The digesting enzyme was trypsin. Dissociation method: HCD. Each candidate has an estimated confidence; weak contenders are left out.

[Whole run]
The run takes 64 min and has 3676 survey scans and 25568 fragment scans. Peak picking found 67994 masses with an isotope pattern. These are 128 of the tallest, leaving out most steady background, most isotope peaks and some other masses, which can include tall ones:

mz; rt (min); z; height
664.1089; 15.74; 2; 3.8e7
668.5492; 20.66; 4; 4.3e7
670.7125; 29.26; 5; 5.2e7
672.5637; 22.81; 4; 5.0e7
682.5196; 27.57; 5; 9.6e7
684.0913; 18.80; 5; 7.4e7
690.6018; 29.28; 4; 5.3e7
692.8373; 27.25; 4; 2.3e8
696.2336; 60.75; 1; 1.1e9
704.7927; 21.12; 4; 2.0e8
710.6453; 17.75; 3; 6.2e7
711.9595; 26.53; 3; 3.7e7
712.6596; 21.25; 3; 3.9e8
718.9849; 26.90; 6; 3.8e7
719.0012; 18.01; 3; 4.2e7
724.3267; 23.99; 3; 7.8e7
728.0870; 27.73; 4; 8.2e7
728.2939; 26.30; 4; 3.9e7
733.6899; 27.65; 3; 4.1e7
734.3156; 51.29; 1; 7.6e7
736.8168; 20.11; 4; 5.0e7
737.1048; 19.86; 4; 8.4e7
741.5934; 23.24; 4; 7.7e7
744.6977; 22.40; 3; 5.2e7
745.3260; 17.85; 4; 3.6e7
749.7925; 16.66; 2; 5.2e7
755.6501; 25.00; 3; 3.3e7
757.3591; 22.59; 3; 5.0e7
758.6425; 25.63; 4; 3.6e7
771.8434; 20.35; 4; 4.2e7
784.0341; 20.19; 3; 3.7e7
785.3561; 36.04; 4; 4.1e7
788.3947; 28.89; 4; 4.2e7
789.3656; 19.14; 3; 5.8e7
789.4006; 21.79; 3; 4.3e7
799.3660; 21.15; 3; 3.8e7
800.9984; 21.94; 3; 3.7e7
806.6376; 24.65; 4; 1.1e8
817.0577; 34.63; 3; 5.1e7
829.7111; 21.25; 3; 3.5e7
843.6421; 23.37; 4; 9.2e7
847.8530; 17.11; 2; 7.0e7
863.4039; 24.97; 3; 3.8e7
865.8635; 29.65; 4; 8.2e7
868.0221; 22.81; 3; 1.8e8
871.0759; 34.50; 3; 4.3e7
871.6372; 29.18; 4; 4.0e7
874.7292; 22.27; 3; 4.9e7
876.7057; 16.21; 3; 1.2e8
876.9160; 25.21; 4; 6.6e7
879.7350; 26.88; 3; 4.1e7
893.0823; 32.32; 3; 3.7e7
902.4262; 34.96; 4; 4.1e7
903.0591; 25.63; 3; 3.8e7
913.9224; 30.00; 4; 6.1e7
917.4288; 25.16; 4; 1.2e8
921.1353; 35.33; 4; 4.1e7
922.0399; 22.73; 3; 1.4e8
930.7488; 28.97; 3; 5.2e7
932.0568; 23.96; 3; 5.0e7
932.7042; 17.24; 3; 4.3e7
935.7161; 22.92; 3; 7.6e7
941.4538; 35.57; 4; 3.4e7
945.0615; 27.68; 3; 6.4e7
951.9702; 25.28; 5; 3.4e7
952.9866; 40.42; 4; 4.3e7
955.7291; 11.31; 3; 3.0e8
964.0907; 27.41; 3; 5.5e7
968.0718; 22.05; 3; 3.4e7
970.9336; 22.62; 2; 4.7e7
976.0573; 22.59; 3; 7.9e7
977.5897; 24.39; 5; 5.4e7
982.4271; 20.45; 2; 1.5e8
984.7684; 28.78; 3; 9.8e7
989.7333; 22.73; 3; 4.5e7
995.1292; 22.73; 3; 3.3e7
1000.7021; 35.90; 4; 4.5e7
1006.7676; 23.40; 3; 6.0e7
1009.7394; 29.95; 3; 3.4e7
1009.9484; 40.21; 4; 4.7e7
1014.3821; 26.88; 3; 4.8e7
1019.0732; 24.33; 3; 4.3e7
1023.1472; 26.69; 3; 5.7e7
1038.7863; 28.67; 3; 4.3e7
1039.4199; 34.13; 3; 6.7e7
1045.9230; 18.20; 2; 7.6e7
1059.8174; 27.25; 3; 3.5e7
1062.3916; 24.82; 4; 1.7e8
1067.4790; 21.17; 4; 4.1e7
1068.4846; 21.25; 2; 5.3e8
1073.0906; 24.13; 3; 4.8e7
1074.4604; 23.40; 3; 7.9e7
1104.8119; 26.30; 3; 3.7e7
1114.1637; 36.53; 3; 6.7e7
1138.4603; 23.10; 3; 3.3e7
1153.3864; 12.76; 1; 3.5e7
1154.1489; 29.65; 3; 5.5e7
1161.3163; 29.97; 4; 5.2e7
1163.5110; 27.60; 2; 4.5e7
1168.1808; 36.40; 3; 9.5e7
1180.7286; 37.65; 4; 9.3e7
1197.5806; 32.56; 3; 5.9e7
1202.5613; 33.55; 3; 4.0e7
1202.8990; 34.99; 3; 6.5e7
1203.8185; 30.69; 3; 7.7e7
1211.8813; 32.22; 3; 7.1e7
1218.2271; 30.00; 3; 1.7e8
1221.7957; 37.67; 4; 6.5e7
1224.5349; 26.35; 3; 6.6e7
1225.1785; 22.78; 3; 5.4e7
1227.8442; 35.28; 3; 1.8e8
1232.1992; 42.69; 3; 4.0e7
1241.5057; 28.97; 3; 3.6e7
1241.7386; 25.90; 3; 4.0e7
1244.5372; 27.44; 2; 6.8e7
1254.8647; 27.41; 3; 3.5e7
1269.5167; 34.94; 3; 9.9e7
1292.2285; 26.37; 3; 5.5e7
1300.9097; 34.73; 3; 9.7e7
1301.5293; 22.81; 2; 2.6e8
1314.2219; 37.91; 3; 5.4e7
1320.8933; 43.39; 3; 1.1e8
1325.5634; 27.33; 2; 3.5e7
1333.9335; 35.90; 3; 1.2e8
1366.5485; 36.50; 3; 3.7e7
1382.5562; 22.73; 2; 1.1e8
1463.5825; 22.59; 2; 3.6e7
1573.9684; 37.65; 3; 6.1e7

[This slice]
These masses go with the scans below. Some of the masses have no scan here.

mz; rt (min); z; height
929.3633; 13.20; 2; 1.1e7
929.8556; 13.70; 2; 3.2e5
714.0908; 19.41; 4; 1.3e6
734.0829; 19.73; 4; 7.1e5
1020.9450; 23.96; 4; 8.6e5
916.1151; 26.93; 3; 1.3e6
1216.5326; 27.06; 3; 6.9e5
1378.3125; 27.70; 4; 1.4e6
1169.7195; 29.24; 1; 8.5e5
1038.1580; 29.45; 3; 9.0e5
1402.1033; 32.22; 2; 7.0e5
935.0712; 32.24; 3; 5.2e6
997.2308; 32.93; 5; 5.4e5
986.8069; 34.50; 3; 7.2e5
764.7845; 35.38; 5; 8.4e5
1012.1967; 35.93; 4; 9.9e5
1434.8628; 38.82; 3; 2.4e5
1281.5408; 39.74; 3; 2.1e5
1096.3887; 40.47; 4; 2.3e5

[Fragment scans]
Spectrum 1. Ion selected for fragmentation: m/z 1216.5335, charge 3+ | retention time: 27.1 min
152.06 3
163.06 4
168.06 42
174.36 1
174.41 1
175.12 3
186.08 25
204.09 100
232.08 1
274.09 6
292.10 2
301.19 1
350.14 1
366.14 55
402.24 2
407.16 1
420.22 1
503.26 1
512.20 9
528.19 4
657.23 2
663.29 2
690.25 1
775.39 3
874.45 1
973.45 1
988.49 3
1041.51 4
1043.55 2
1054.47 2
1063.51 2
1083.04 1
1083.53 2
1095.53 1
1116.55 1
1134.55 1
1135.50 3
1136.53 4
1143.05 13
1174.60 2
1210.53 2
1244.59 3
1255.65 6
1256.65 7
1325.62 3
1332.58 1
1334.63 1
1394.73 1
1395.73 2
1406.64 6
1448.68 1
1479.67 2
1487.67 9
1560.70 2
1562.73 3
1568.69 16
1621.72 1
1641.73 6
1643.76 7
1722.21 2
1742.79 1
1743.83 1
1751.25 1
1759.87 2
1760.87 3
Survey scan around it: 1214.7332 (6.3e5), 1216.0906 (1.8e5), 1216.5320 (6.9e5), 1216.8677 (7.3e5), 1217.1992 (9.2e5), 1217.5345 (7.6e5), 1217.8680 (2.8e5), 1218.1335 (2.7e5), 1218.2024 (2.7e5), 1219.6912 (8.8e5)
Peptide: KYQTLNC(cam)SVNVNC(cam)VNIR, glycosylated (about 1566 Da of glycan, composition uncertain) (confidence 90%)
Identified fragments:
HexNAc oxonium: 204.09
HexHexNAc oxonium: 366.14
HexNAc-2H2O oxonium: 168.06
HexNAc-H2O oxonium: 186.08
Y1++: 1143.05
HexHexNAcFuc oxonium: 512.20
Y5++: 1487.67
Y4++: 1406.64
Hex2HexNAc oxonium: 528.19
Y0++: 1041.51
Y2++: 1244.59
y(1): 175.12
Y3++: 1325.62
y(8): 988.49
y(6): 775.39
y(10): 1174.60
y(3): 402.24
y(11): 1334.63
y(12): 1448.68
y(7): 874.45
b(4)-H2O: 503.26
b(3): 420.22

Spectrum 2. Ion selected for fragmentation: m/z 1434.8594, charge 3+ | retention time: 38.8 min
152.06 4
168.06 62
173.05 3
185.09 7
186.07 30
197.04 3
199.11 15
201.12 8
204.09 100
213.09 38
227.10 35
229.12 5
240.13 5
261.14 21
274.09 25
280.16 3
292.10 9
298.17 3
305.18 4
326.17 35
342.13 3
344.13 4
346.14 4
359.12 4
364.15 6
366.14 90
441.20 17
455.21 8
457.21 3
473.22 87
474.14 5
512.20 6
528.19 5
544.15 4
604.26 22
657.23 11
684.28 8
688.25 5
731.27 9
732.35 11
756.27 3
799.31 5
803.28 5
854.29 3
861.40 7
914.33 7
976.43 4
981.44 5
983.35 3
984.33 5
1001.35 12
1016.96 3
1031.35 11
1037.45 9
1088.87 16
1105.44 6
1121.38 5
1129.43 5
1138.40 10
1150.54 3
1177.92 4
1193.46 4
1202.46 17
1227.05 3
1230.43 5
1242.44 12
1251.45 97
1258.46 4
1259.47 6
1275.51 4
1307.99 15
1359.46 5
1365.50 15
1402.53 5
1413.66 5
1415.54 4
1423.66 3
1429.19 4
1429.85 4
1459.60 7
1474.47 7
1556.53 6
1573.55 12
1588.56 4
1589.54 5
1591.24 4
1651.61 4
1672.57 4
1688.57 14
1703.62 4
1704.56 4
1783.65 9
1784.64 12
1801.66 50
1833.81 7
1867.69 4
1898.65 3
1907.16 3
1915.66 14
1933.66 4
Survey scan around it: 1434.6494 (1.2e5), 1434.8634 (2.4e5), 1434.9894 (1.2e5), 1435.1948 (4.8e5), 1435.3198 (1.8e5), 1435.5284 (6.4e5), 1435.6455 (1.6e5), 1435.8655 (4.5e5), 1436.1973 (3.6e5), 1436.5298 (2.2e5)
Peptide: FSEMM(ox)NNMGGDEDVDLPEVDGADDDSQDS(ph)DDEKMPDLE (confidence 55%); FSEM(ox)MNNMGGDEDVDLPEVDGADDDSQDS(ph)DDEKMPDLE (confidence 35%); FSEMMNNM(ox)GGDEDVDLPEVDGADDDSQDS(ph)DDEKMPDLE (confidence 5%)
Same sequence; the site is what is uncertain.
Identified fragments for the leading candidate:
y(22)++: 1251.45
y(4): 473.22
b(16): 1801.66
internal PD: 213.09
internal DLP: 326.17
internal PE: 227.10
y(5): 604.26
y(2): 261.14
internal PEVD: 441.20
y(22)-H3PO4++: 1202.46
y(19)++: 1088.87
y(23)++: 1307.99
internal PE-CO: 199.11
y(24)++: 1365.50
b(15): 1688.57
b(34)++: 1915.66
b(14): 1573.55
y(22)-H2O++: 1242.44
b(8): 1001.35
b(16)-NH3: 1784.64
y(6): 732.35
y(18)++: 1031.35
y(20)++: 1138.40
b(16)-H2O: 1783.65
internal DL-CO: 201.12
y(4)-H2O: 455.21
internal PD-CO: 185.09
y(7): 861.40
b(13): 1474.47
b(14)-NH3: 1556.53
b(3): 364.15
internal DL: 229.12
b(8)-NH3: 984.33
b(12): 1359.46
y(13): 1588.56
y(16): 1933.66
y(8): 976.43
y(30)++: 1651.61
b(3)-H2O: 346.14
parent-NH3+++: 1429.19
y(11)-H3PO4: 1275.51
internal GGDE: 359.12
internal MPD: 344.13
y(10): 1258.46
b(34)-NH3++: 1907.16
internal MPDL: 457.21
internal GD: 173.05
b(6): 756.27

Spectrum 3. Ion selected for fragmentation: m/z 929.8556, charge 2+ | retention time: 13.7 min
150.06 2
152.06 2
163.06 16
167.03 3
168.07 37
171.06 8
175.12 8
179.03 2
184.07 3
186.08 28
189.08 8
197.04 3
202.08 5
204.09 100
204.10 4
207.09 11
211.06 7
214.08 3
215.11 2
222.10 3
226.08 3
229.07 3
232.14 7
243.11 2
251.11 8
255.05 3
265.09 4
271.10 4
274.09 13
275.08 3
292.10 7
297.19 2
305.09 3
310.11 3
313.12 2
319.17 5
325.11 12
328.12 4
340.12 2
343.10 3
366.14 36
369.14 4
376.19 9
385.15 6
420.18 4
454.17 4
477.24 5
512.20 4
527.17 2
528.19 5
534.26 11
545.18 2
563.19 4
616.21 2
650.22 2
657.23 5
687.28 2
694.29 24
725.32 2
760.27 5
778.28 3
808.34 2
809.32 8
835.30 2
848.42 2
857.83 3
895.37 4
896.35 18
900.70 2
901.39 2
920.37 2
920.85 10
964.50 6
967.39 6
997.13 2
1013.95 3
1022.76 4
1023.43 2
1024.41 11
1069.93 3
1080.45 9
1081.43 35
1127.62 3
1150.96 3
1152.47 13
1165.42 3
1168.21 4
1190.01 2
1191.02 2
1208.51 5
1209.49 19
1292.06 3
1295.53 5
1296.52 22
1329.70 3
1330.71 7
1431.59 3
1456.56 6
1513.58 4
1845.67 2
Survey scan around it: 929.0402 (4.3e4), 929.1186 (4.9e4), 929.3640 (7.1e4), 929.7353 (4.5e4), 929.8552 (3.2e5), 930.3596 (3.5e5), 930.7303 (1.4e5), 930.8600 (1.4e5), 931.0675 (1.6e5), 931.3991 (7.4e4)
Peptide: SGGSGGC(cam)SGAGGASN(deam)C(cam)GTGSGR (confidence 99%)
Identified fragments:
y(12): 1081.43
y(7): 694.29
y(15): 1296.52
y(14): 1209.49
y(9): 896.35
y(13): 1152.47
y(11): 1024.41
y(6): 534.26
parent-H2O++: 920.85
y(4): 376.19
y(8): 809.32
y(1): 175.12
y(2): 232.14
b(6)-H2O: 385.15
y(16): 1456.56
y(10): 967.39
b(3): 202.08
y(5): 477.24
b(10)-H2O: 760.27
y(3): 319.17
y(17): 1513.58
b(4)-H2O: 271.10
b(7): 563.19
b(5)-H2O: 328.12
y(20)++: 857.83
b(3)-H2O: 184.07
b(15): 1165.42
internal GGC(cam): 275.08
b(10): 778.28
internal GC(cam)S: 305.09
b(8): 650.22
b(7)-H2O: 545.18
b(11): 835.30
y(2)-NH3: 215.11
internal GAGG: 243.11

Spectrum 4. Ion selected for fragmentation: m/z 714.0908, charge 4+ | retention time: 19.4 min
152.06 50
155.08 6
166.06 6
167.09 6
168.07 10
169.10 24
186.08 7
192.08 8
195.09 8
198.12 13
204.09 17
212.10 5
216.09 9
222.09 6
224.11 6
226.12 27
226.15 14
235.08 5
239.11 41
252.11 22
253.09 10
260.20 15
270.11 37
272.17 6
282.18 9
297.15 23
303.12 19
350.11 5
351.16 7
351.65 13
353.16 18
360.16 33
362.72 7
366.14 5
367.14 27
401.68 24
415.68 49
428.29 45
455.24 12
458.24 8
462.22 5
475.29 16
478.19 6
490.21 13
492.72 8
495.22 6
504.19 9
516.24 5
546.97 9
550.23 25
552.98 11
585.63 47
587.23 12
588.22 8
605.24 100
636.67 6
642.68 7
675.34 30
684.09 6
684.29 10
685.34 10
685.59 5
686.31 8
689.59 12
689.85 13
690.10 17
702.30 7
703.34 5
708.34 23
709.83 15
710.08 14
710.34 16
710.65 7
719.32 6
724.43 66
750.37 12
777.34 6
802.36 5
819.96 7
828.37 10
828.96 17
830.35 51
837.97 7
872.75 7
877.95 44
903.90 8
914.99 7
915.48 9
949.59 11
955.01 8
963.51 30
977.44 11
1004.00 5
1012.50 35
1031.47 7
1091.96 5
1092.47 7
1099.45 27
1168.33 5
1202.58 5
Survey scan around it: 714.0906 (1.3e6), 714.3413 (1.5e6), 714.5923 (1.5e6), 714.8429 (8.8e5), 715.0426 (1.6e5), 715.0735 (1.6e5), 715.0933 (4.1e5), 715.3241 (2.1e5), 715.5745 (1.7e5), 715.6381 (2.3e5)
Peptide: THNHDPQPGDPNSRPSS(ph)PKPAQPALK (confidence 65%); THNHDPQPGDPNS(ph)RPSSPKPAQPALK (confidence 15%); THNHDPQPGDPNSRPS(ph)SPKPAQPALK (confidence 15%)
Same sequence; the site is what is uncertain.
Identified fragments for the leading candidate:
b(5): 605.24
y(7): 724.43
b(7): 830.35
b(7)++: 415.68
y(16)+++: 585.63
y(4): 428.29
y(16)++: 877.95
b(2): 239.11
internal PGD: 270.11
y(19)++: 1012.50
y(19)+++: 675.34
y(19)-H3PO4++: 963.51
internal NHD: 367.14
internal PQ: 226.12
b(10): 1099.45
b(10)++: 550.23
internal PA: 169.10
internal PAQ: 297.15
internal HN: 252.11
b(5)++: 303.12
b(3): 353.16
parent-H3PO4++++ M+2: 690.10
y(16)-H3PO4++: 828.96
y(9)++: 475.29
parent-NH3++++ M+2: 710.34
parent-NH3++++: 709.83
y(2): 260.20
parent-NH3++++ M+1: 710.08
internal PK: 226.15
b(6)++: 351.65
internal PQ-CO: 198.12
parent-H3PO4++++ M+1: 689.85
b(4): 490.21
internal PNSR: 455.24
parent-H3PO4++++: 689.59
y(21)+++: 750.37
b(5)-H2O: 587.23
internal HD: 253.09
y(18)-H3PO4++ M+1: 915.48
internal PAL: 282.18
internal HNHD: 504.19
b(17)-H3PO4++: 903.90
b(9)++: 492.72
b(6): 702.30
y(18)-H3PO4++: 914.99
b(19)+++: 710.65
y(7)++: 362.72
internal PG: 155.08
internal PQPGD: 495.22
internal HN-CO: 224.11
a(7): 802.36
internal PN: 212.10
a(4): 462.22
y(19)-NH3++: 1004.00

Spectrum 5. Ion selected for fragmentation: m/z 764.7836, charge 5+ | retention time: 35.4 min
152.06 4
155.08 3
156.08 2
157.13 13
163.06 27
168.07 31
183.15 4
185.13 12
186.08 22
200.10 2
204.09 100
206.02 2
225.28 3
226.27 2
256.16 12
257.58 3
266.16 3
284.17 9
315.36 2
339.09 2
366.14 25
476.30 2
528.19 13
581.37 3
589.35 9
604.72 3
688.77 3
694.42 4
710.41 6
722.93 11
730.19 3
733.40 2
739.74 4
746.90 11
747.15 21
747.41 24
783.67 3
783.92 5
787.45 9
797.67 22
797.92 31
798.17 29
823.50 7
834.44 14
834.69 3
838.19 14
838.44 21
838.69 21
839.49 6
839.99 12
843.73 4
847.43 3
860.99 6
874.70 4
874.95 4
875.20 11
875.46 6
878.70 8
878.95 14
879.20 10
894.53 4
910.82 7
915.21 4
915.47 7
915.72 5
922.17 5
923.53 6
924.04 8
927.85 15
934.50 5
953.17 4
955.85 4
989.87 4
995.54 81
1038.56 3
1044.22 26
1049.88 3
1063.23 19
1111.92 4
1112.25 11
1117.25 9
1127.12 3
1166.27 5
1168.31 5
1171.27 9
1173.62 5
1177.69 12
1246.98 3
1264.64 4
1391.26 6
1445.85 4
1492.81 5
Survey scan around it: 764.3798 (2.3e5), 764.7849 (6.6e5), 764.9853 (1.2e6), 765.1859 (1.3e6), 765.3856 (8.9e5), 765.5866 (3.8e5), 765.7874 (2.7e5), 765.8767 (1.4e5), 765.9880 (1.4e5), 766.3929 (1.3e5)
Peptide: ALAYGEKN(HexNAc2Hex3Fuc1)LTFEGPLPEKIELLAHK (confidence 90%)
Identified fragments:
HexNAc oxonium: 204.09
Y1+++: 995.54
HexNAc-2H2O oxonium: 168.07
Y2++++ M+1: 797.92
Y2++++ M+2: 798.17
Y1+Fuc+++: 1044.22
HexHexNAc oxonium: 366.14
Y1++++ M+2: 747.41
Y2++++: 797.67
HexNAc-H2O oxonium: 186.08
Y1++++ M+1: 747.15
Y3++++ M+1: 838.44
Y3++++ M+2: 838.69
Y2+++: 1063.23
Y0+++: 927.85
Y4++++ M+1: 878.95
Y3++++: 838.19
a(2): 157.13
Hex2HexNAc oxonium: 528.19
b(2): 185.13
y(10): 1177.69
b(3): 256.16
Y1++++: 746.90
y(13)++: 722.93
Y2+Fuc+++ M+1: 1112.25
Y4++++ M+2: 879.20
Y4+++: 1171.27
Y3+++: 1117.25
y(10)++: 589.35
y(2): 284.17
y(14)++: 787.45
Y4++++: 878.70
y(7): 823.50
y(15)++: 860.99
Y0++: 1391.26
y(6): 710.41
y(21)-NH3++: 1173.62
Y1++: 1492.81
Y2+Fuc+++: 1111.92
y(12)++: 694.42
y(5): 581.37
y(2)-H2O: 266.16
internal GP: 155.08
b(8): 847.43
y(8)++: 476.30
b(7): 733.40

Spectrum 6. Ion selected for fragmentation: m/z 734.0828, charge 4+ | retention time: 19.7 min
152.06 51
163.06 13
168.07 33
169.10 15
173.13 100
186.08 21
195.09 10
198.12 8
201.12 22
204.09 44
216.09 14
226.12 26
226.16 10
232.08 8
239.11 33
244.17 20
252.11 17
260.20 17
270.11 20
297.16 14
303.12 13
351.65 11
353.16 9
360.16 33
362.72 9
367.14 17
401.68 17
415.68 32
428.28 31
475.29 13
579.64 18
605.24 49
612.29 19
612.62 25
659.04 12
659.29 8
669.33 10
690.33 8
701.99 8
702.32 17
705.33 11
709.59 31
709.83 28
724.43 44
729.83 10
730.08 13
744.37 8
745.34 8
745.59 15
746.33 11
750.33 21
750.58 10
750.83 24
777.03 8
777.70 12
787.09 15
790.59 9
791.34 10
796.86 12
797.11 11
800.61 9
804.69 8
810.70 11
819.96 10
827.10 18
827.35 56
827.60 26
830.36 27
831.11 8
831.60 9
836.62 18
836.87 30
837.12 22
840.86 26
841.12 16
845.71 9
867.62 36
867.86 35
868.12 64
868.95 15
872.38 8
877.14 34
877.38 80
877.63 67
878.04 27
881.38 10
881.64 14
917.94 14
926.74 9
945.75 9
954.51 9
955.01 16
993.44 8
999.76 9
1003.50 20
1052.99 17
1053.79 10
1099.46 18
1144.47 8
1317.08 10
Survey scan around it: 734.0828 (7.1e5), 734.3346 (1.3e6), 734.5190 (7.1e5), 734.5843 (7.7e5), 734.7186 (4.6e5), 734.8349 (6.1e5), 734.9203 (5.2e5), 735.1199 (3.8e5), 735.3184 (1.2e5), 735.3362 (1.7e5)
Peptide: THNHDPQPGDPNSRPS(ph)S(ph)PKPAQPALK (confidence 40%); THNHDPQPGDPNS(ph)RPSS(ph)PKPAQPALK (confidence 40%); THNHDPQPGDPNS(ph)RPS(ph)SPKPAQPALK (confidence 10%)
Same sequence; the site is what is uncertain.
Identified fragments for the leading candidate:
b(5): 605.24
y(7): 724.43
b(2): 239.11
b(7)++: 415.68
y(4): 428.28
parent-H3PO4++++: 709.59
parent-H3PO4++++ M+1: 709.83
b(7): 830.36
y(16)+++ M+1: 612.62
internal PGD: 270.11
y(19)-H3PO4++: 1003.50
y(16)+++: 612.29
b(10): 1099.46
internal NHD: 367.14
y(2): 260.20
y(19)+++ M+1: 702.32
y(16)-H3PO4++: 868.95
y(16)++: 917.94
internal PAQ: 297.16
parent-NH3++++ M+1: 730.08
y(9)++: 475.29
b(5)++: 303.12
b(6)++: 351.65
parent-NH3++++: 729.83
b(3): 353.16
y(7)++: 362.72
y(19)+++: 701.99
y(21)+++: 777.03

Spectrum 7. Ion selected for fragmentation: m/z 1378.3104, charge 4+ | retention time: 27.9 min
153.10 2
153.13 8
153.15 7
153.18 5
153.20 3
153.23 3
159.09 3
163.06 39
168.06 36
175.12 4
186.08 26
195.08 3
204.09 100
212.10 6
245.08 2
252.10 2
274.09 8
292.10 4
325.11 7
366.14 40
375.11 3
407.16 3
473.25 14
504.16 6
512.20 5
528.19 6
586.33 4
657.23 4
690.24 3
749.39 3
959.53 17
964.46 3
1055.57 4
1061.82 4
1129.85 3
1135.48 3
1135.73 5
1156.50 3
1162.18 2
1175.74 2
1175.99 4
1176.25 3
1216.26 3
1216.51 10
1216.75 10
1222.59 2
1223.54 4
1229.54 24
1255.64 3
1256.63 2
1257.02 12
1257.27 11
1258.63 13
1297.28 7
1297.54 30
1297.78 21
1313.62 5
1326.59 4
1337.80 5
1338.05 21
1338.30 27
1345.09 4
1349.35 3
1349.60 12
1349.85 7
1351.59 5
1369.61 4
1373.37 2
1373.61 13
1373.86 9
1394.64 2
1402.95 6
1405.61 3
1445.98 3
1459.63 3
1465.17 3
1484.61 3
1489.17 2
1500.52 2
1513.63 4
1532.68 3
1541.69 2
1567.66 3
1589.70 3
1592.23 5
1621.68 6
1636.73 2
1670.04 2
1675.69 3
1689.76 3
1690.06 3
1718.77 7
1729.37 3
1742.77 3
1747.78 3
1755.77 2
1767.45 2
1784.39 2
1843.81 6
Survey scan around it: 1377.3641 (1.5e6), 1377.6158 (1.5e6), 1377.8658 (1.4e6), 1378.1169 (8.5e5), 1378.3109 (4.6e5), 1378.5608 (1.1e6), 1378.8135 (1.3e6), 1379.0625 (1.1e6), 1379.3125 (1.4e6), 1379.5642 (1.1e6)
Peptide: no peptide assigned

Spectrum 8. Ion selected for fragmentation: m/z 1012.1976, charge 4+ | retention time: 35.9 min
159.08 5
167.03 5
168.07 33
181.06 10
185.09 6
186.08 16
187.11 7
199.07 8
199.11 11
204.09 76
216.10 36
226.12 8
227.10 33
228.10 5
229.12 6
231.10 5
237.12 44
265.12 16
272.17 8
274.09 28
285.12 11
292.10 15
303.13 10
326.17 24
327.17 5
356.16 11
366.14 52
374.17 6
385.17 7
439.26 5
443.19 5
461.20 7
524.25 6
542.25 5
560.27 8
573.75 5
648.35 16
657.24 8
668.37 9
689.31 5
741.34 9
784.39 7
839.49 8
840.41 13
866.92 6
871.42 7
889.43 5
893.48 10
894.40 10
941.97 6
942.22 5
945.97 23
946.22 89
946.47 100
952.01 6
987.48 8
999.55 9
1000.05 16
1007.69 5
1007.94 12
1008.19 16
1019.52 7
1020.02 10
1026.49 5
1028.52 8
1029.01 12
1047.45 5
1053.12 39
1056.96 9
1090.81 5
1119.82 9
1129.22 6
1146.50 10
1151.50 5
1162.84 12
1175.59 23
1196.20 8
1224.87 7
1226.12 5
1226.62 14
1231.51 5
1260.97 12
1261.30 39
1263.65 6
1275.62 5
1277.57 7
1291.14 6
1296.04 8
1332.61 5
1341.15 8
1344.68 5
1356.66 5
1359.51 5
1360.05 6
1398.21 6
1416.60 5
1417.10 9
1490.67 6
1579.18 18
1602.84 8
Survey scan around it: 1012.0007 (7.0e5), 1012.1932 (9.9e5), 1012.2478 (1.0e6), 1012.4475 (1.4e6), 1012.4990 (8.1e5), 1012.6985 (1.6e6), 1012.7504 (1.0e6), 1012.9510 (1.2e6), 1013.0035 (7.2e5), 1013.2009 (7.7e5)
Peptide: SQSASVESIPEVLEEC(cam)TSPADHSDSASVHDMDYVNPR (confidence 90%)
Identified fragments:
y(28)+++: 1053.12
b(2): 216.10
internal PEV: 326.17
y(28)++: 1579.18
y(5): 648.35
parent-NH3++++ M+1: 1008.19
parent-NH3++++: 1007.94
y(31)+++: 1162.84
b(3)-H2O: 285.12
b(4)-H2O: 356.16
b(3): 303.13
y(9): 1146.50
y(25)++ M+1: 1417.10
y(30)+++: 1119.82
y(19)++: 1056.96
b(6): 560.27
y(2): 272.17
b(2)-NH3: 199.07
y(35)+++: 1277.57
b(9)-H2O: 871.42
b(5): 461.20
y(33)+++: 1224.87
y(13): 1490.67
y(24)++: 1360.05
b(4): 374.17
internal IPEV: 439.26
y(29)+++: 1090.81
b(9): 889.43
y(11): 1332.61
b(5)-H2O: 443.19
y(9)++: 573.75
b(7): 689.31
parent-H2O++++: 1007.69
b(6)-H2O: 542.25
y(25)++: 1416.60

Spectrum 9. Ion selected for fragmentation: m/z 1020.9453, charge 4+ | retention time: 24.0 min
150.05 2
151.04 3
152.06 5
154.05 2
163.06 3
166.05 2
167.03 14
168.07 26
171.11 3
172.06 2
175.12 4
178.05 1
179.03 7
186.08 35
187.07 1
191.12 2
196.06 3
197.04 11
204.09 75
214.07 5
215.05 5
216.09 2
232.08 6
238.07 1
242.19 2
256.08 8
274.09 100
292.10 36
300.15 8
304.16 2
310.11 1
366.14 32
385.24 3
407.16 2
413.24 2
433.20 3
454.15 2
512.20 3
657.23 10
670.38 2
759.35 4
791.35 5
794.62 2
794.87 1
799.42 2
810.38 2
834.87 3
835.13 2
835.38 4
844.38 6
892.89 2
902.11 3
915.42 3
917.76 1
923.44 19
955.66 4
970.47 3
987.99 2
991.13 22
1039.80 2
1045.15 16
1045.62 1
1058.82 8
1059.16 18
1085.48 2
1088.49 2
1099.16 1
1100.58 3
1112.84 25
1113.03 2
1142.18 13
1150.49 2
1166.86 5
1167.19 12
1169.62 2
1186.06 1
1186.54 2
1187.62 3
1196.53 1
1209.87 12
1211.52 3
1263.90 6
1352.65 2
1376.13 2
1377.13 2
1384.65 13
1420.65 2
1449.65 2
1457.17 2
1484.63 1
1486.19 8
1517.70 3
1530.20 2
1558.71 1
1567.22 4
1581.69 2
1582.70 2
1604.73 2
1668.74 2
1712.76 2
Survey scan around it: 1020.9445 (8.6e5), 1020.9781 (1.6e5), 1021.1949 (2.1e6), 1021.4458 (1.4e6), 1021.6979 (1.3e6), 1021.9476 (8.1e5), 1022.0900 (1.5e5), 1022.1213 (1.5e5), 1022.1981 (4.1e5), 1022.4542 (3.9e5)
Peptide: IGEIKEETTVSPPHTSM(ox)APAQDEER, carrying O-linked sugar of composition HexNAc2Hex2NeuAc2 (+1312.455 Da) at an undetermined site (confidence 90%)
Identified fragments:
NeuAc-H2O oxonium: 274.09
HexNAc oxonium: 204.09
NeuAc oxonium: 292.10
HexNAc-H2O oxonium: 186.08
HexHexNAc oxonium: 366.14
HexNAc-2H2O oxonium: 168.07
Y1+++: 991.13
Y0+++: 923.44
Y0++: 1384.65
HexHexNAcNeuAc oxonium: 657.23
b(3): 300.15
Y1++: 1486.19
y(7): 844.38
y(14)++: 791.35
y(1): 175.12
y(14)-CH4SO++: 759.35
y(15)++ M+1: 835.38
b(11): 1187.62
b(2): 171.11
b(10): 1100.58
y(14)-CH4SO: 1517.70
y(3): 433.20
y(8): 915.42
y(15)++: 834.87
a(4): 385.24
y(14) M+1: 1582.70
y(14): 1581.69
b(7): 799.42
y(15)-CH4SO: 1604.73
b(4): 413.24
y(2): 304.16
y(10)-CH4SO: 1085.48
b(6): 670.38
y(13)-CH4SO: 1420.65
y(15): 1668.74
internal IK: 242.19
internal GE: 187.07
y(13): 1484.63

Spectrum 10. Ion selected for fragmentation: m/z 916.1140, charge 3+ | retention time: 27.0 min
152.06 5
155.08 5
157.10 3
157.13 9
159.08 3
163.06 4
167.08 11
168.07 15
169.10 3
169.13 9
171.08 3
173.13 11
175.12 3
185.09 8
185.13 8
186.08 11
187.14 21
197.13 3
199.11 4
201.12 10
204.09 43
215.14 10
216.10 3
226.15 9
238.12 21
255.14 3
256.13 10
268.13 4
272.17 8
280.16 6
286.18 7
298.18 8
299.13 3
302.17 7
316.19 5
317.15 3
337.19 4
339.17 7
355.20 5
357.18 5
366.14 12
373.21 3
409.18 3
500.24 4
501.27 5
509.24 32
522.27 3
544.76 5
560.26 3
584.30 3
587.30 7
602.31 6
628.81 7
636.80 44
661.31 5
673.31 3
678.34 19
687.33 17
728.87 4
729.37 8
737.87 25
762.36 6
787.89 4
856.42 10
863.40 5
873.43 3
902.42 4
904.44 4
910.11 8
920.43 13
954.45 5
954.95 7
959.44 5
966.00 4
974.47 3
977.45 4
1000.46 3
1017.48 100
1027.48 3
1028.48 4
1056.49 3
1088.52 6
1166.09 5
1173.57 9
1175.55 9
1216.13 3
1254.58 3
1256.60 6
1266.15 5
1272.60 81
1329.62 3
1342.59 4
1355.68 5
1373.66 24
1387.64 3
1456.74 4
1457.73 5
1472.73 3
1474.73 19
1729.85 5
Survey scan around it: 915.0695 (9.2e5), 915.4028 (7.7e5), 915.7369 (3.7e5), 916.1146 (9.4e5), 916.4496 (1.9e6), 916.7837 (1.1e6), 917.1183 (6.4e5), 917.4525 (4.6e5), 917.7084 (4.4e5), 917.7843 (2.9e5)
Peptide: ALTSQTGSSSGPVTVTPSAPGTTTC(cam)QPR (confidence 99%)
Identified fragments:
y(9): 1017.48
y(12): 1272.60
y(12)++: 636.80
y(9)++: 509.24
y(13): 1373.66
internal PSA-H2O: 238.12
internal LT-CO: 187.14
b(16): 1474.73
y(13)++: 687.33
b(10): 920.43
internal PS-H2O: 167.08
internal VT-CO: 173.13
internal PSA: 256.13
internal LT: 215.14
internal VT: 201.12
b(13): 1173.57
y(11): 1175.55
internal PV-CO: 169.13
a(2): 157.13
b(2): 185.13
internal PVT: 298.18
y(2): 272.17
parent-H2O+++: 910.11
internal PS: 185.09
b(3): 286.18
internal LTS: 302.17
y(10): 1088.52
b(6): 602.31
b(14)-H2O: 1256.60
y(6): 762.36
internal PVT-H2O: 280.16
b(15)-H2O: 1355.68
b(4)-H2O: 355.20
b(16)-H2O M+1: 1457.73
y(10)++: 544.76
b(19): 1729.85
internal GP: 155.08
b(11)-H2O: 959.44
y(7): 863.40
b(5): 501.27
y(5): 661.31
internal TPSA: 357.18
y(9)-H2O++: 500.24
b(10)-H2O: 902.42
internal TP: 199.11
b(16)-H2O: 1456.74
b(11): 977.45
b(6)-H2O: 584.30
internal PV: 197.13
b(12)-H2O: 1056.49
internal PS-CO: 157.10
y(4): 560.26
internal TSQ: 317.15
y(2)-NH3: 255.14
y(1): 175.12
internal SQ: 216.10
y(9)-NH3: 1000.46
y(12)-H2O: 1254.58
b(4): 373.21
internal TG: 159.08
internal TSQ-H2O: 299.13
internal AP: 169.10
y(14): 1472.73

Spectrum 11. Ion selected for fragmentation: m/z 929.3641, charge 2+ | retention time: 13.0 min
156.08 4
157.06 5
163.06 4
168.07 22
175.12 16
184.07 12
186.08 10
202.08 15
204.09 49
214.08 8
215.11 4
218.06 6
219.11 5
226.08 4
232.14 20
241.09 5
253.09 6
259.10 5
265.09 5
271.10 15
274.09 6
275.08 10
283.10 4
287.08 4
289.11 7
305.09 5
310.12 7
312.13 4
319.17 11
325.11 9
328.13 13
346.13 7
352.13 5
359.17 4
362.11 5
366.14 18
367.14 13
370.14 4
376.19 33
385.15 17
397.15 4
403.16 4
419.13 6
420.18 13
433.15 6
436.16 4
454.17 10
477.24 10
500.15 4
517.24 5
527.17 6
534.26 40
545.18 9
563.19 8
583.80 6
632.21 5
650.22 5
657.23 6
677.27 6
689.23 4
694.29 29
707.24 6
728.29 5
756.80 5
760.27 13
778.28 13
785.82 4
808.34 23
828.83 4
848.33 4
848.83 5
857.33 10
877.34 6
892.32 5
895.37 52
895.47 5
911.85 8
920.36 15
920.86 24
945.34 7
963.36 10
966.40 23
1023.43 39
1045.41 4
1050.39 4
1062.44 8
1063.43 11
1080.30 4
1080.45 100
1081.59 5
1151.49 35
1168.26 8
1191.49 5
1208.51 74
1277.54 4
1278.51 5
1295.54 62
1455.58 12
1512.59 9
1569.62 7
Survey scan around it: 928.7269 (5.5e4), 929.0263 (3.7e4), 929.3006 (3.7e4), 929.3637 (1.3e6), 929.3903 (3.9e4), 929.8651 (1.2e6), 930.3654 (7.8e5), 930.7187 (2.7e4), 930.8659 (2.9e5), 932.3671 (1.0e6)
Against scan 3, the neutral mass is about 0.98 Da lighter. Shared peaks include that scan's b(10), y(1), y(2), y(3), y(4), y(5), y(6) and y(7). Shifted by that mass: scan 3's y(8) to 808.34, y(9) to 895.37, y(10) to 966.40, y(11) to 1023.43, y(12) to 1080.45.
Peptide: SGGSGGC(cam)SGAGGASNC(cam)GTGSGR (confidence 99%)
Identified fragments:
y(12): 1080.45
y(14): 1208.51
y(15): 1295.54
y(9): 895.37
y(6): 534.26
y(11): 1023.43
y(13): 1151.49
y(4): 376.19
y(7): 694.29
parent-NH3++: 920.86
y(10): 966.40
y(8): 808.34
y(2): 232.14
b(6)-H2O: 385.15
y(1): 175.12
parent-H2O++: 920.36
b(4)-H2O: 271.10
b(3): 202.08
b(10): 778.28
b(10)-H2O: 760.27
b(5)-H2O: 328.13
b(3)-H2O: 184.07
y(16): 1455.58
y(12)-NH3: 1063.43
y(3): 319.17
y(5): 477.24
y(20)++: 857.33
b(13): 963.36
internal NC(cam): 275.08
b(7)-H2O: 545.18
y(17): 1512.59
b(7): 563.19
y(12)-H2O: 1062.44
b(5): 346.13
b(13)-H2O: 945.34
y(18): 1569.62
b(4): 289.11
internal GC(cam): 218.06
internal SNC(cam)G: 419.13
b(9): 707.24
y(7)-NH3: 677.27
internal ASNC(cam): 433.15
b(8): 650.22
y(6)-NH3: 517.24
internal GGSG: 259.10
internal SNC(cam): 362.11
internal GC(cam)S: 305.09
b(8)-H2O: 632.21
y(17)++: 756.80
y(20)-NH3++: 848.83
y(16)++: 728.29
b(12): 892.32
y(14)-NH3: 1191.49
y(15)-NH3: 1278.51
y(4)-NH3: 359.17
y(19)++: 828.83
y(2)-NH3: 215.11
y(15)-H2O: 1277.54
b(9)-H2O: 689.23
b(14): 1050.39
b(6): 403.16
y(20)-H2O++: 848.33
internal GC(cam)S-H2O: 287.08

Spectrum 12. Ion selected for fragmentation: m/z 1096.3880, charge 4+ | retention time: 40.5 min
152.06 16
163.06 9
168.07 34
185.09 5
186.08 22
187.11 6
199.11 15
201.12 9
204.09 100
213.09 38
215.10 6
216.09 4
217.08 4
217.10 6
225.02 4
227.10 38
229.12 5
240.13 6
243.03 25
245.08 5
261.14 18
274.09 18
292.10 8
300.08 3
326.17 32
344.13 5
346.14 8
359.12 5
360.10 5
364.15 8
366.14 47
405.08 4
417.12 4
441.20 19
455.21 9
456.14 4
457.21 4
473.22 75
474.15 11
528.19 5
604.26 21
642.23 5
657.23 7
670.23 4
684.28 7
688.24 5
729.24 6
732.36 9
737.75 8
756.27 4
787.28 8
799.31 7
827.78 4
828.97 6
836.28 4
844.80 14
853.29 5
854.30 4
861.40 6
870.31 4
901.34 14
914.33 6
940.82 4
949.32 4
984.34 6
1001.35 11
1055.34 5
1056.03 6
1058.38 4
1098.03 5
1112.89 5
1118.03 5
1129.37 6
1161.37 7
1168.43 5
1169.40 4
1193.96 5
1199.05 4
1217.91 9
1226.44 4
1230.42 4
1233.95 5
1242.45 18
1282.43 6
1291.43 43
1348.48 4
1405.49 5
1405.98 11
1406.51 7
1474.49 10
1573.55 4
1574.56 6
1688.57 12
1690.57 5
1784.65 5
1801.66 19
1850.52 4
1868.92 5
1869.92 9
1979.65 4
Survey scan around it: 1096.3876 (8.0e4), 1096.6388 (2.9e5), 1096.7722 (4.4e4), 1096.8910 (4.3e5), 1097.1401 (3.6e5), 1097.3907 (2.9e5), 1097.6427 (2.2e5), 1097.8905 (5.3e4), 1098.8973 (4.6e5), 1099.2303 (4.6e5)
Peptide: FSEMM(ox)NNMGGDEDVDLPEVDGADDDS(ph)QDS(ph)DDEKMPDLE (confidence 55%); FSEM(ox)MNNMGGDEDVDLPEVDGADDDS(ph)QDS(ph)DDEKMPDLE (confidence 30%); something unlisted (confidence 15%)
Same sequence; the site is what is uncertain.
Identified fragments for the leading candidate:
y(4): 473.22
y(22)++: 1291.43
internal DLP: 326.17
y(5): 604.26
b(16): 1801.66
internal PEVD: 441.20
y(2): 261.14
y(22)-H3PO4++: 1242.45
b(15): 1688.57
b(8): 1001.35
y(24)++ M+1: 1405.98
b(13): 1474.49
y(6): 732.36
y(4)-H2O: 455.21
b(3)-H2O: 346.14
b(3): 364.15
y(22)-H2O++: 1282.43
y(7): 861.40
b(2)-H2O: 217.10
b(14) M+1: 1574.56
b(7)-NH3: 853.29
internal DED: 360.10
internal GGDE: 359.12
y(24)++: 1405.49
b(5): 642.23
b(16)-NH3: 1784.65
internal MPD: 344.13
internal MPDL: 457.21
b(6): 756.27
b(7): 870.31
b(9): 1058.38
b(14): 1573.55
b(11): 1230.42
internal GDED: 417.12

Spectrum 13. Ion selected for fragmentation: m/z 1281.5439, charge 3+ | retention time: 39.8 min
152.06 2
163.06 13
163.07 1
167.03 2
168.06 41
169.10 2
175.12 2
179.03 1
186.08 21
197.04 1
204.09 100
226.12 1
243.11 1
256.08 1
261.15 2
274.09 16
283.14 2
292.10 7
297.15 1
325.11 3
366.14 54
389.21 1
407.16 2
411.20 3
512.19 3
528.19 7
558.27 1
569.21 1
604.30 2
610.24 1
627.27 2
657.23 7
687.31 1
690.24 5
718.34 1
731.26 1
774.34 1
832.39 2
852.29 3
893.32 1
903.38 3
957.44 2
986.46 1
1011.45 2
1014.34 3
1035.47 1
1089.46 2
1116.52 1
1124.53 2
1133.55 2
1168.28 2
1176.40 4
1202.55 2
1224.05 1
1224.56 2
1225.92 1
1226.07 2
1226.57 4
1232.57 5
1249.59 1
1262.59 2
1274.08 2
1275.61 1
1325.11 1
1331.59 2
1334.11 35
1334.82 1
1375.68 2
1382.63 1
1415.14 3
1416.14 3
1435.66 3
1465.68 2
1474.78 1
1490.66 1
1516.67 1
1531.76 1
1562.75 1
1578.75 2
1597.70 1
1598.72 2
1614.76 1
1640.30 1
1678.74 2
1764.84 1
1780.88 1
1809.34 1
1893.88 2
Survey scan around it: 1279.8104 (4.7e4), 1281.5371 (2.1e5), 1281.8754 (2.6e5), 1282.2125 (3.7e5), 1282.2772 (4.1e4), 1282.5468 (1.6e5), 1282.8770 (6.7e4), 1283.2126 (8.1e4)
Peptide: TDPANQFEWLESTLNNSQQNK carrying about 1378 Da of N-glycan of unsettled composition (confidence 90%)
Identified fragments:
HexNAc oxonium: 204.09
HexHexNAc oxonium: 366.14
HexNAc-2H2O oxonium: 168.06
Y1++: 1334.11
HexNAc-H2O oxonium: 186.08
Hex2HexNAc oxonium: 528.19
Y0++: 1232.57
Y2++: 1435.66
b(8): 903.38
internal PANQ: 411.20
y(2): 261.15
y(5): 604.30
b(10): 1202.55
internal PA: 169.10
b(9): 1089.46
internal PAN: 283.14
Y2+++: 957.44
b(11): 1331.59
y(19)++: 1124.53
Y5++: 1678.74
b(6): 627.27
y(7): 832.39
y(12): 1375.68
y(11): 1262.59
Y3+++: 1011.45
y(10): 1133.55
y(6): 718.34
b(7): 774.34
Y4++: 1597.70
y(10)-H2O++: 558.27
Y3++: 1516.67
b(6)-NH3: 610.24
y(3): 389.21
internal NQ: 243.11
internal PANQFE: 687.31
y(10)-NH3: 1116.52

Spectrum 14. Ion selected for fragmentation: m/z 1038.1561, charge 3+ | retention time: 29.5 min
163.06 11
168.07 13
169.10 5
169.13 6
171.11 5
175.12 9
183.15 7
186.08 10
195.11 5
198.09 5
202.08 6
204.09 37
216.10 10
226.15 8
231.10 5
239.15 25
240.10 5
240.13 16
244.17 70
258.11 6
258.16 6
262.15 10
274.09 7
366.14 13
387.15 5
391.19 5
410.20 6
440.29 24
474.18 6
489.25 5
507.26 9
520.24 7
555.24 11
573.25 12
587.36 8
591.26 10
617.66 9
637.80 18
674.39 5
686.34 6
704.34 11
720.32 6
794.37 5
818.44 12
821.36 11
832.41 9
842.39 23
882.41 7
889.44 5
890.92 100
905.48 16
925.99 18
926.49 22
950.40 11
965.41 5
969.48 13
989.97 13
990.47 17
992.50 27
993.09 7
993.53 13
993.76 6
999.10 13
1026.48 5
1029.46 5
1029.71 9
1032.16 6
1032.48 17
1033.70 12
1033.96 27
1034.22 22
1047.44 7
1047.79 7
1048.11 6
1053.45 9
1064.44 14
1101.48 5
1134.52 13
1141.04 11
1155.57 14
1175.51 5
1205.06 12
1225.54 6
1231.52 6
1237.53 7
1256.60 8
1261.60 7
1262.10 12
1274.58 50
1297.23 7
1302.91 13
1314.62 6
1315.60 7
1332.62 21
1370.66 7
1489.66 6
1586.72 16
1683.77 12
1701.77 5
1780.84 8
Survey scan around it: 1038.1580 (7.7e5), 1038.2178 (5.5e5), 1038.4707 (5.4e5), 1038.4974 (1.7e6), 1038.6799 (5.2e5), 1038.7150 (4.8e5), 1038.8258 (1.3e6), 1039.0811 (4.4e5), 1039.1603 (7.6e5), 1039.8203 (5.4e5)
Peptide: SSTESVIQSNTPTPPPSQPLNETAEEESR (confidence 99%)
Identified fragments:
y(16)++: 890.92
y(11): 1274.58
y(15)++: 842.39
b(13): 1332.62
y(11)++: 637.80
y(18)++ M+1: 990.47
parent-NH3+++: 1032.48
y(14): 1586.72
y(9): 1064.44
b(11): 1134.52
y(18)++: 989.97
y(23)++ M+1: 1262.10
y(22)++: 1205.06
y(15): 1683.77
b(6)-H2O: 573.25
y(7): 821.36
y(8): 950.40
b(7): 704.34
y(21)++: 1141.04
internal QS: 216.10
y(2): 262.15
b(6): 591.26
y(1): 175.12
b(8): 832.41
internal PPPSQ: 507.26
y(16): 1780.84
b(13)-NH3: 1315.60
y(23)++: 1261.60
y(16)-NH3++: 882.41
y(4): 520.24
y(13): 1489.66
y(6): 720.32
internal PPSQ: 410.20
b(5)-H2O: 474.18
b(3)-H2O: 258.11
b(7)-H2O: 686.34
b(13)-H2O: 1314.62
internal SN: 202.08
internal TE: 231.10
b(4)-H2O: 387.15
internal PP: 195.11
internal QS-H2O: 198.09
y(3): 391.19

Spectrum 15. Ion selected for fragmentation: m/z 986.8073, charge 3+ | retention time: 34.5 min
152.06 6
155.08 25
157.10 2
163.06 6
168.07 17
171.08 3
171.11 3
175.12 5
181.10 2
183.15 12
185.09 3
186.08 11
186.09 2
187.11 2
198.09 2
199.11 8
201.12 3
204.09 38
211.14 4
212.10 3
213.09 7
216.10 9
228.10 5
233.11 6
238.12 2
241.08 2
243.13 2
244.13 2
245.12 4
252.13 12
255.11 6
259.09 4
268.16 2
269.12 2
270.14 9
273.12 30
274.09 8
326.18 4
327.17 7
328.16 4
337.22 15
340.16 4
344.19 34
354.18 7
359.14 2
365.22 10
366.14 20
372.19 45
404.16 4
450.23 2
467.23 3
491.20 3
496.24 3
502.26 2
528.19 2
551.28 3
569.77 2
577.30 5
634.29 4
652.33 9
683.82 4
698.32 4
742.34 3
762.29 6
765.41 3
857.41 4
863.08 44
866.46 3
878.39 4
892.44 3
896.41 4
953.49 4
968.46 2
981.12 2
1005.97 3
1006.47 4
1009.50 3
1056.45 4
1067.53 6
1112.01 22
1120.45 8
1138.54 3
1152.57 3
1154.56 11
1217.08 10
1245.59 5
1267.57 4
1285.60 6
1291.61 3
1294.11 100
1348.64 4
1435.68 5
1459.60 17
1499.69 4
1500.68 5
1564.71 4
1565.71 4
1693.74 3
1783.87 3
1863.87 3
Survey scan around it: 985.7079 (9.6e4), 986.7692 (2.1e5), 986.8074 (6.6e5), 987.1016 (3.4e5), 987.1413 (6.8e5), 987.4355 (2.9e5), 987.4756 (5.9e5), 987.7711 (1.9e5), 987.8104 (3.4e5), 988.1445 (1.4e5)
Peptide: SGAGVPGPLPDFGLEESGHSNSTITTSSTR (confidence 99%)
Identified fragments:
y(25)++: 1294.11
b(5): 372.19
a(5): 344.19
b(4): 273.12
y(21)++: 1112.01
internal PGP: 252.13
y(11): 1154.56
internal PGPL: 365.22
y(23)++: 1217.08
b(3): 216.10
y(6): 652.33
b(5)-H2O: 354.18
b(4)-H2O: 255.11
y(25)-NH3++: 1285.60
y(10): 1067.53
internal PGPLPD: 577.30
y(14): 1435.68
y(24)++: 1245.59
y(1): 175.12
a(4): 245.12
y(15) M+1: 1565.71
y(13): 1348.64
y(19)++ M+1: 1006.47
y(15): 1564.71
y(9): 953.49
y(12): 1291.61
y(8): 866.46
b(13): 1152.57
y(18): 1863.87
y(5): 551.28
y(19)++: 1005.97
y(7): 765.41
y(4): 450.23
internal GAG: 186.09
b(3)-H2O: 198.09
internal GPL: 268.16

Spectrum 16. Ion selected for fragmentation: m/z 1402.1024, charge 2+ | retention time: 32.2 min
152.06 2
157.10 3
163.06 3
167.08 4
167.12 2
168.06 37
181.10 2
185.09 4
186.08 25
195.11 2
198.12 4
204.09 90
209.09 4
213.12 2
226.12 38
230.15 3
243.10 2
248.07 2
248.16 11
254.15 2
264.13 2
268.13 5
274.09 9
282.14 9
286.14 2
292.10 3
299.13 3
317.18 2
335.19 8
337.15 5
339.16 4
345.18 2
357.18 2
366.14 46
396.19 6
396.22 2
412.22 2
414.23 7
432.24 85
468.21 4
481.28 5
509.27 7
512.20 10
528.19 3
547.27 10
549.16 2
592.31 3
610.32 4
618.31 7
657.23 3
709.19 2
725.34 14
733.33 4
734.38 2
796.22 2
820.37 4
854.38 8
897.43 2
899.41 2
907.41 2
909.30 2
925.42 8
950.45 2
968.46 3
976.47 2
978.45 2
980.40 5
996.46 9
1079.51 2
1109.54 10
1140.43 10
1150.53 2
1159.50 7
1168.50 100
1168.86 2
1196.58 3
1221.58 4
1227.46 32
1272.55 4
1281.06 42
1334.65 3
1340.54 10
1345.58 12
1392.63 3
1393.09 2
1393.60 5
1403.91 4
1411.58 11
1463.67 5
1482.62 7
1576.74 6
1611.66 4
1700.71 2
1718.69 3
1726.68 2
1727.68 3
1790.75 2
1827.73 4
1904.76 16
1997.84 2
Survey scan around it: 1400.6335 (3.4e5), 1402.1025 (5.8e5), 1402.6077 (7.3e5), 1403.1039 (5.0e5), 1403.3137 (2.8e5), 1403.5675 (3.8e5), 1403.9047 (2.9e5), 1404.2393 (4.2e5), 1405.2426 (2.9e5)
Peptide: (ac)-AEPQPPSGGLTDEAALSC(cam)C(cam)SDADPSTK (confidence 99%)
Identified fragments:
y(23)++: 1168.50
y(4): 432.24
y(25)++: 1281.06
internal PQ: 226.12
y(11): 1227.46
y(26)++: 1345.58
y(2): 248.16
y(13): 1411.58
y(5): 547.27
y(12): 1340.54
y(10): 1140.43
internal PPS: 282.14
y(3): 335.19
y(23)-H2O++: 1159.50
y(14): 1482.62
y(6): 618.31
y(4)-H2O: 414.23
internal PPSGGL: 509.27
b(16): 1576.74
internal PPSGG: 396.19
internal PST-H2O: 268.13
parent-H2O++ M+1: 1393.60
y(9): 980.40
b(15): 1463.67
y(17): 1827.73
y(8): 820.37
internal PPSG: 339.16
internal PQ-CO: 198.12
y(7): 733.33
internal PS-H2O: 167.08
y(15): 1611.66
internal PS: 185.09
y(25)-NH3++: 1272.55
b(4): 468.21
y(2)-H2O: 230.15
b(14): 1392.63
y(16) M+1: 1727.68
internal PSGG: 299.13
internal PS-CO: 157.10
internal PST: 286.14
b(10): 976.47
y(16): 1726.68
b(2): 243.10
parent-H2O++: 1393.09
internal SC(cam): 248.07
y(19): 1997.84
y(3)-H2O: 317.18
internal PP: 195.11
internal PPS-H2O: 264.13
internal PP-CO: 167.12
internal PSGGL: 412.22

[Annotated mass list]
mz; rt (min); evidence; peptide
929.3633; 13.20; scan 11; SGGSGGC(cam)SGAGGASNC(cam)GTGSGR
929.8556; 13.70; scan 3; SGGSGGC(cam)SGAGGASN(deam)C(cam)GTGSGR
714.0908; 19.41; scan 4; THNHDPQPGDPNSRPSS(ph)PKPAQPALK (site uncertain)
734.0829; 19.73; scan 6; THNHDPQPGDPNSRPS(ph)S(ph)PKPAQPALK (site uncertain)
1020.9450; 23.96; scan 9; IGEIKEETTVSPPHTSM(ox)APAQDEER plus O-linked sugar of composition HexNAc2Hex2NeuAc2 (+1312.455 Da), site not determined
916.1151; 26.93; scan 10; ALTSQTGSSSGPVTVTPSAPGTTTC(cam)QPR
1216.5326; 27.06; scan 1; KYQTLNC(cam)SVNVNC(cam)VNIR carrying about 1566 Da of N-glycan of unsettled composition
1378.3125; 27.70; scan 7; unassigned
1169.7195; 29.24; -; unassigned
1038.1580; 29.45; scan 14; SSTESVIQSNTPTPPPSQPLNETAEEESR
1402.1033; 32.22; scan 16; (ac)-AEPQPPSGGLTDEAALSC(cam)C(cam)SDADPSTK
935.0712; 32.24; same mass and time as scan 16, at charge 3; (ac)-AEPQPPSGGLTDEAALSC(cam)C(cam)SDADPSTK
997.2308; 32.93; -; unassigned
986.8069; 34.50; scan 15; SGAGVPGPLPDFGLEESGHSNSTITTSSTR
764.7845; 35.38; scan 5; ALAYGEKN(HexNAc2Hex3Fuc1)LTFEGPLPEKIELLAHK
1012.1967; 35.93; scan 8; SQSASVESIPEVLEEC(cam)TSPADHSDSASVHDMDYVNPR
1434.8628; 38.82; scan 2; FSEMM(ox)NNMGGDEDVDLPEVDGADDDSQDS(ph)DDEKMPDLE (site uncertain)
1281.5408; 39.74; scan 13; TDPANQFEWLESTLNNSQQNK, glycosylated (about 1378 Da of glycan, composition uncertain)
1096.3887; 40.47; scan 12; FSEMM(ox)NNMGGDEDVDLPEVDGADDDS(ph)QDS(ph)DDEKMPDLE (site uncertain)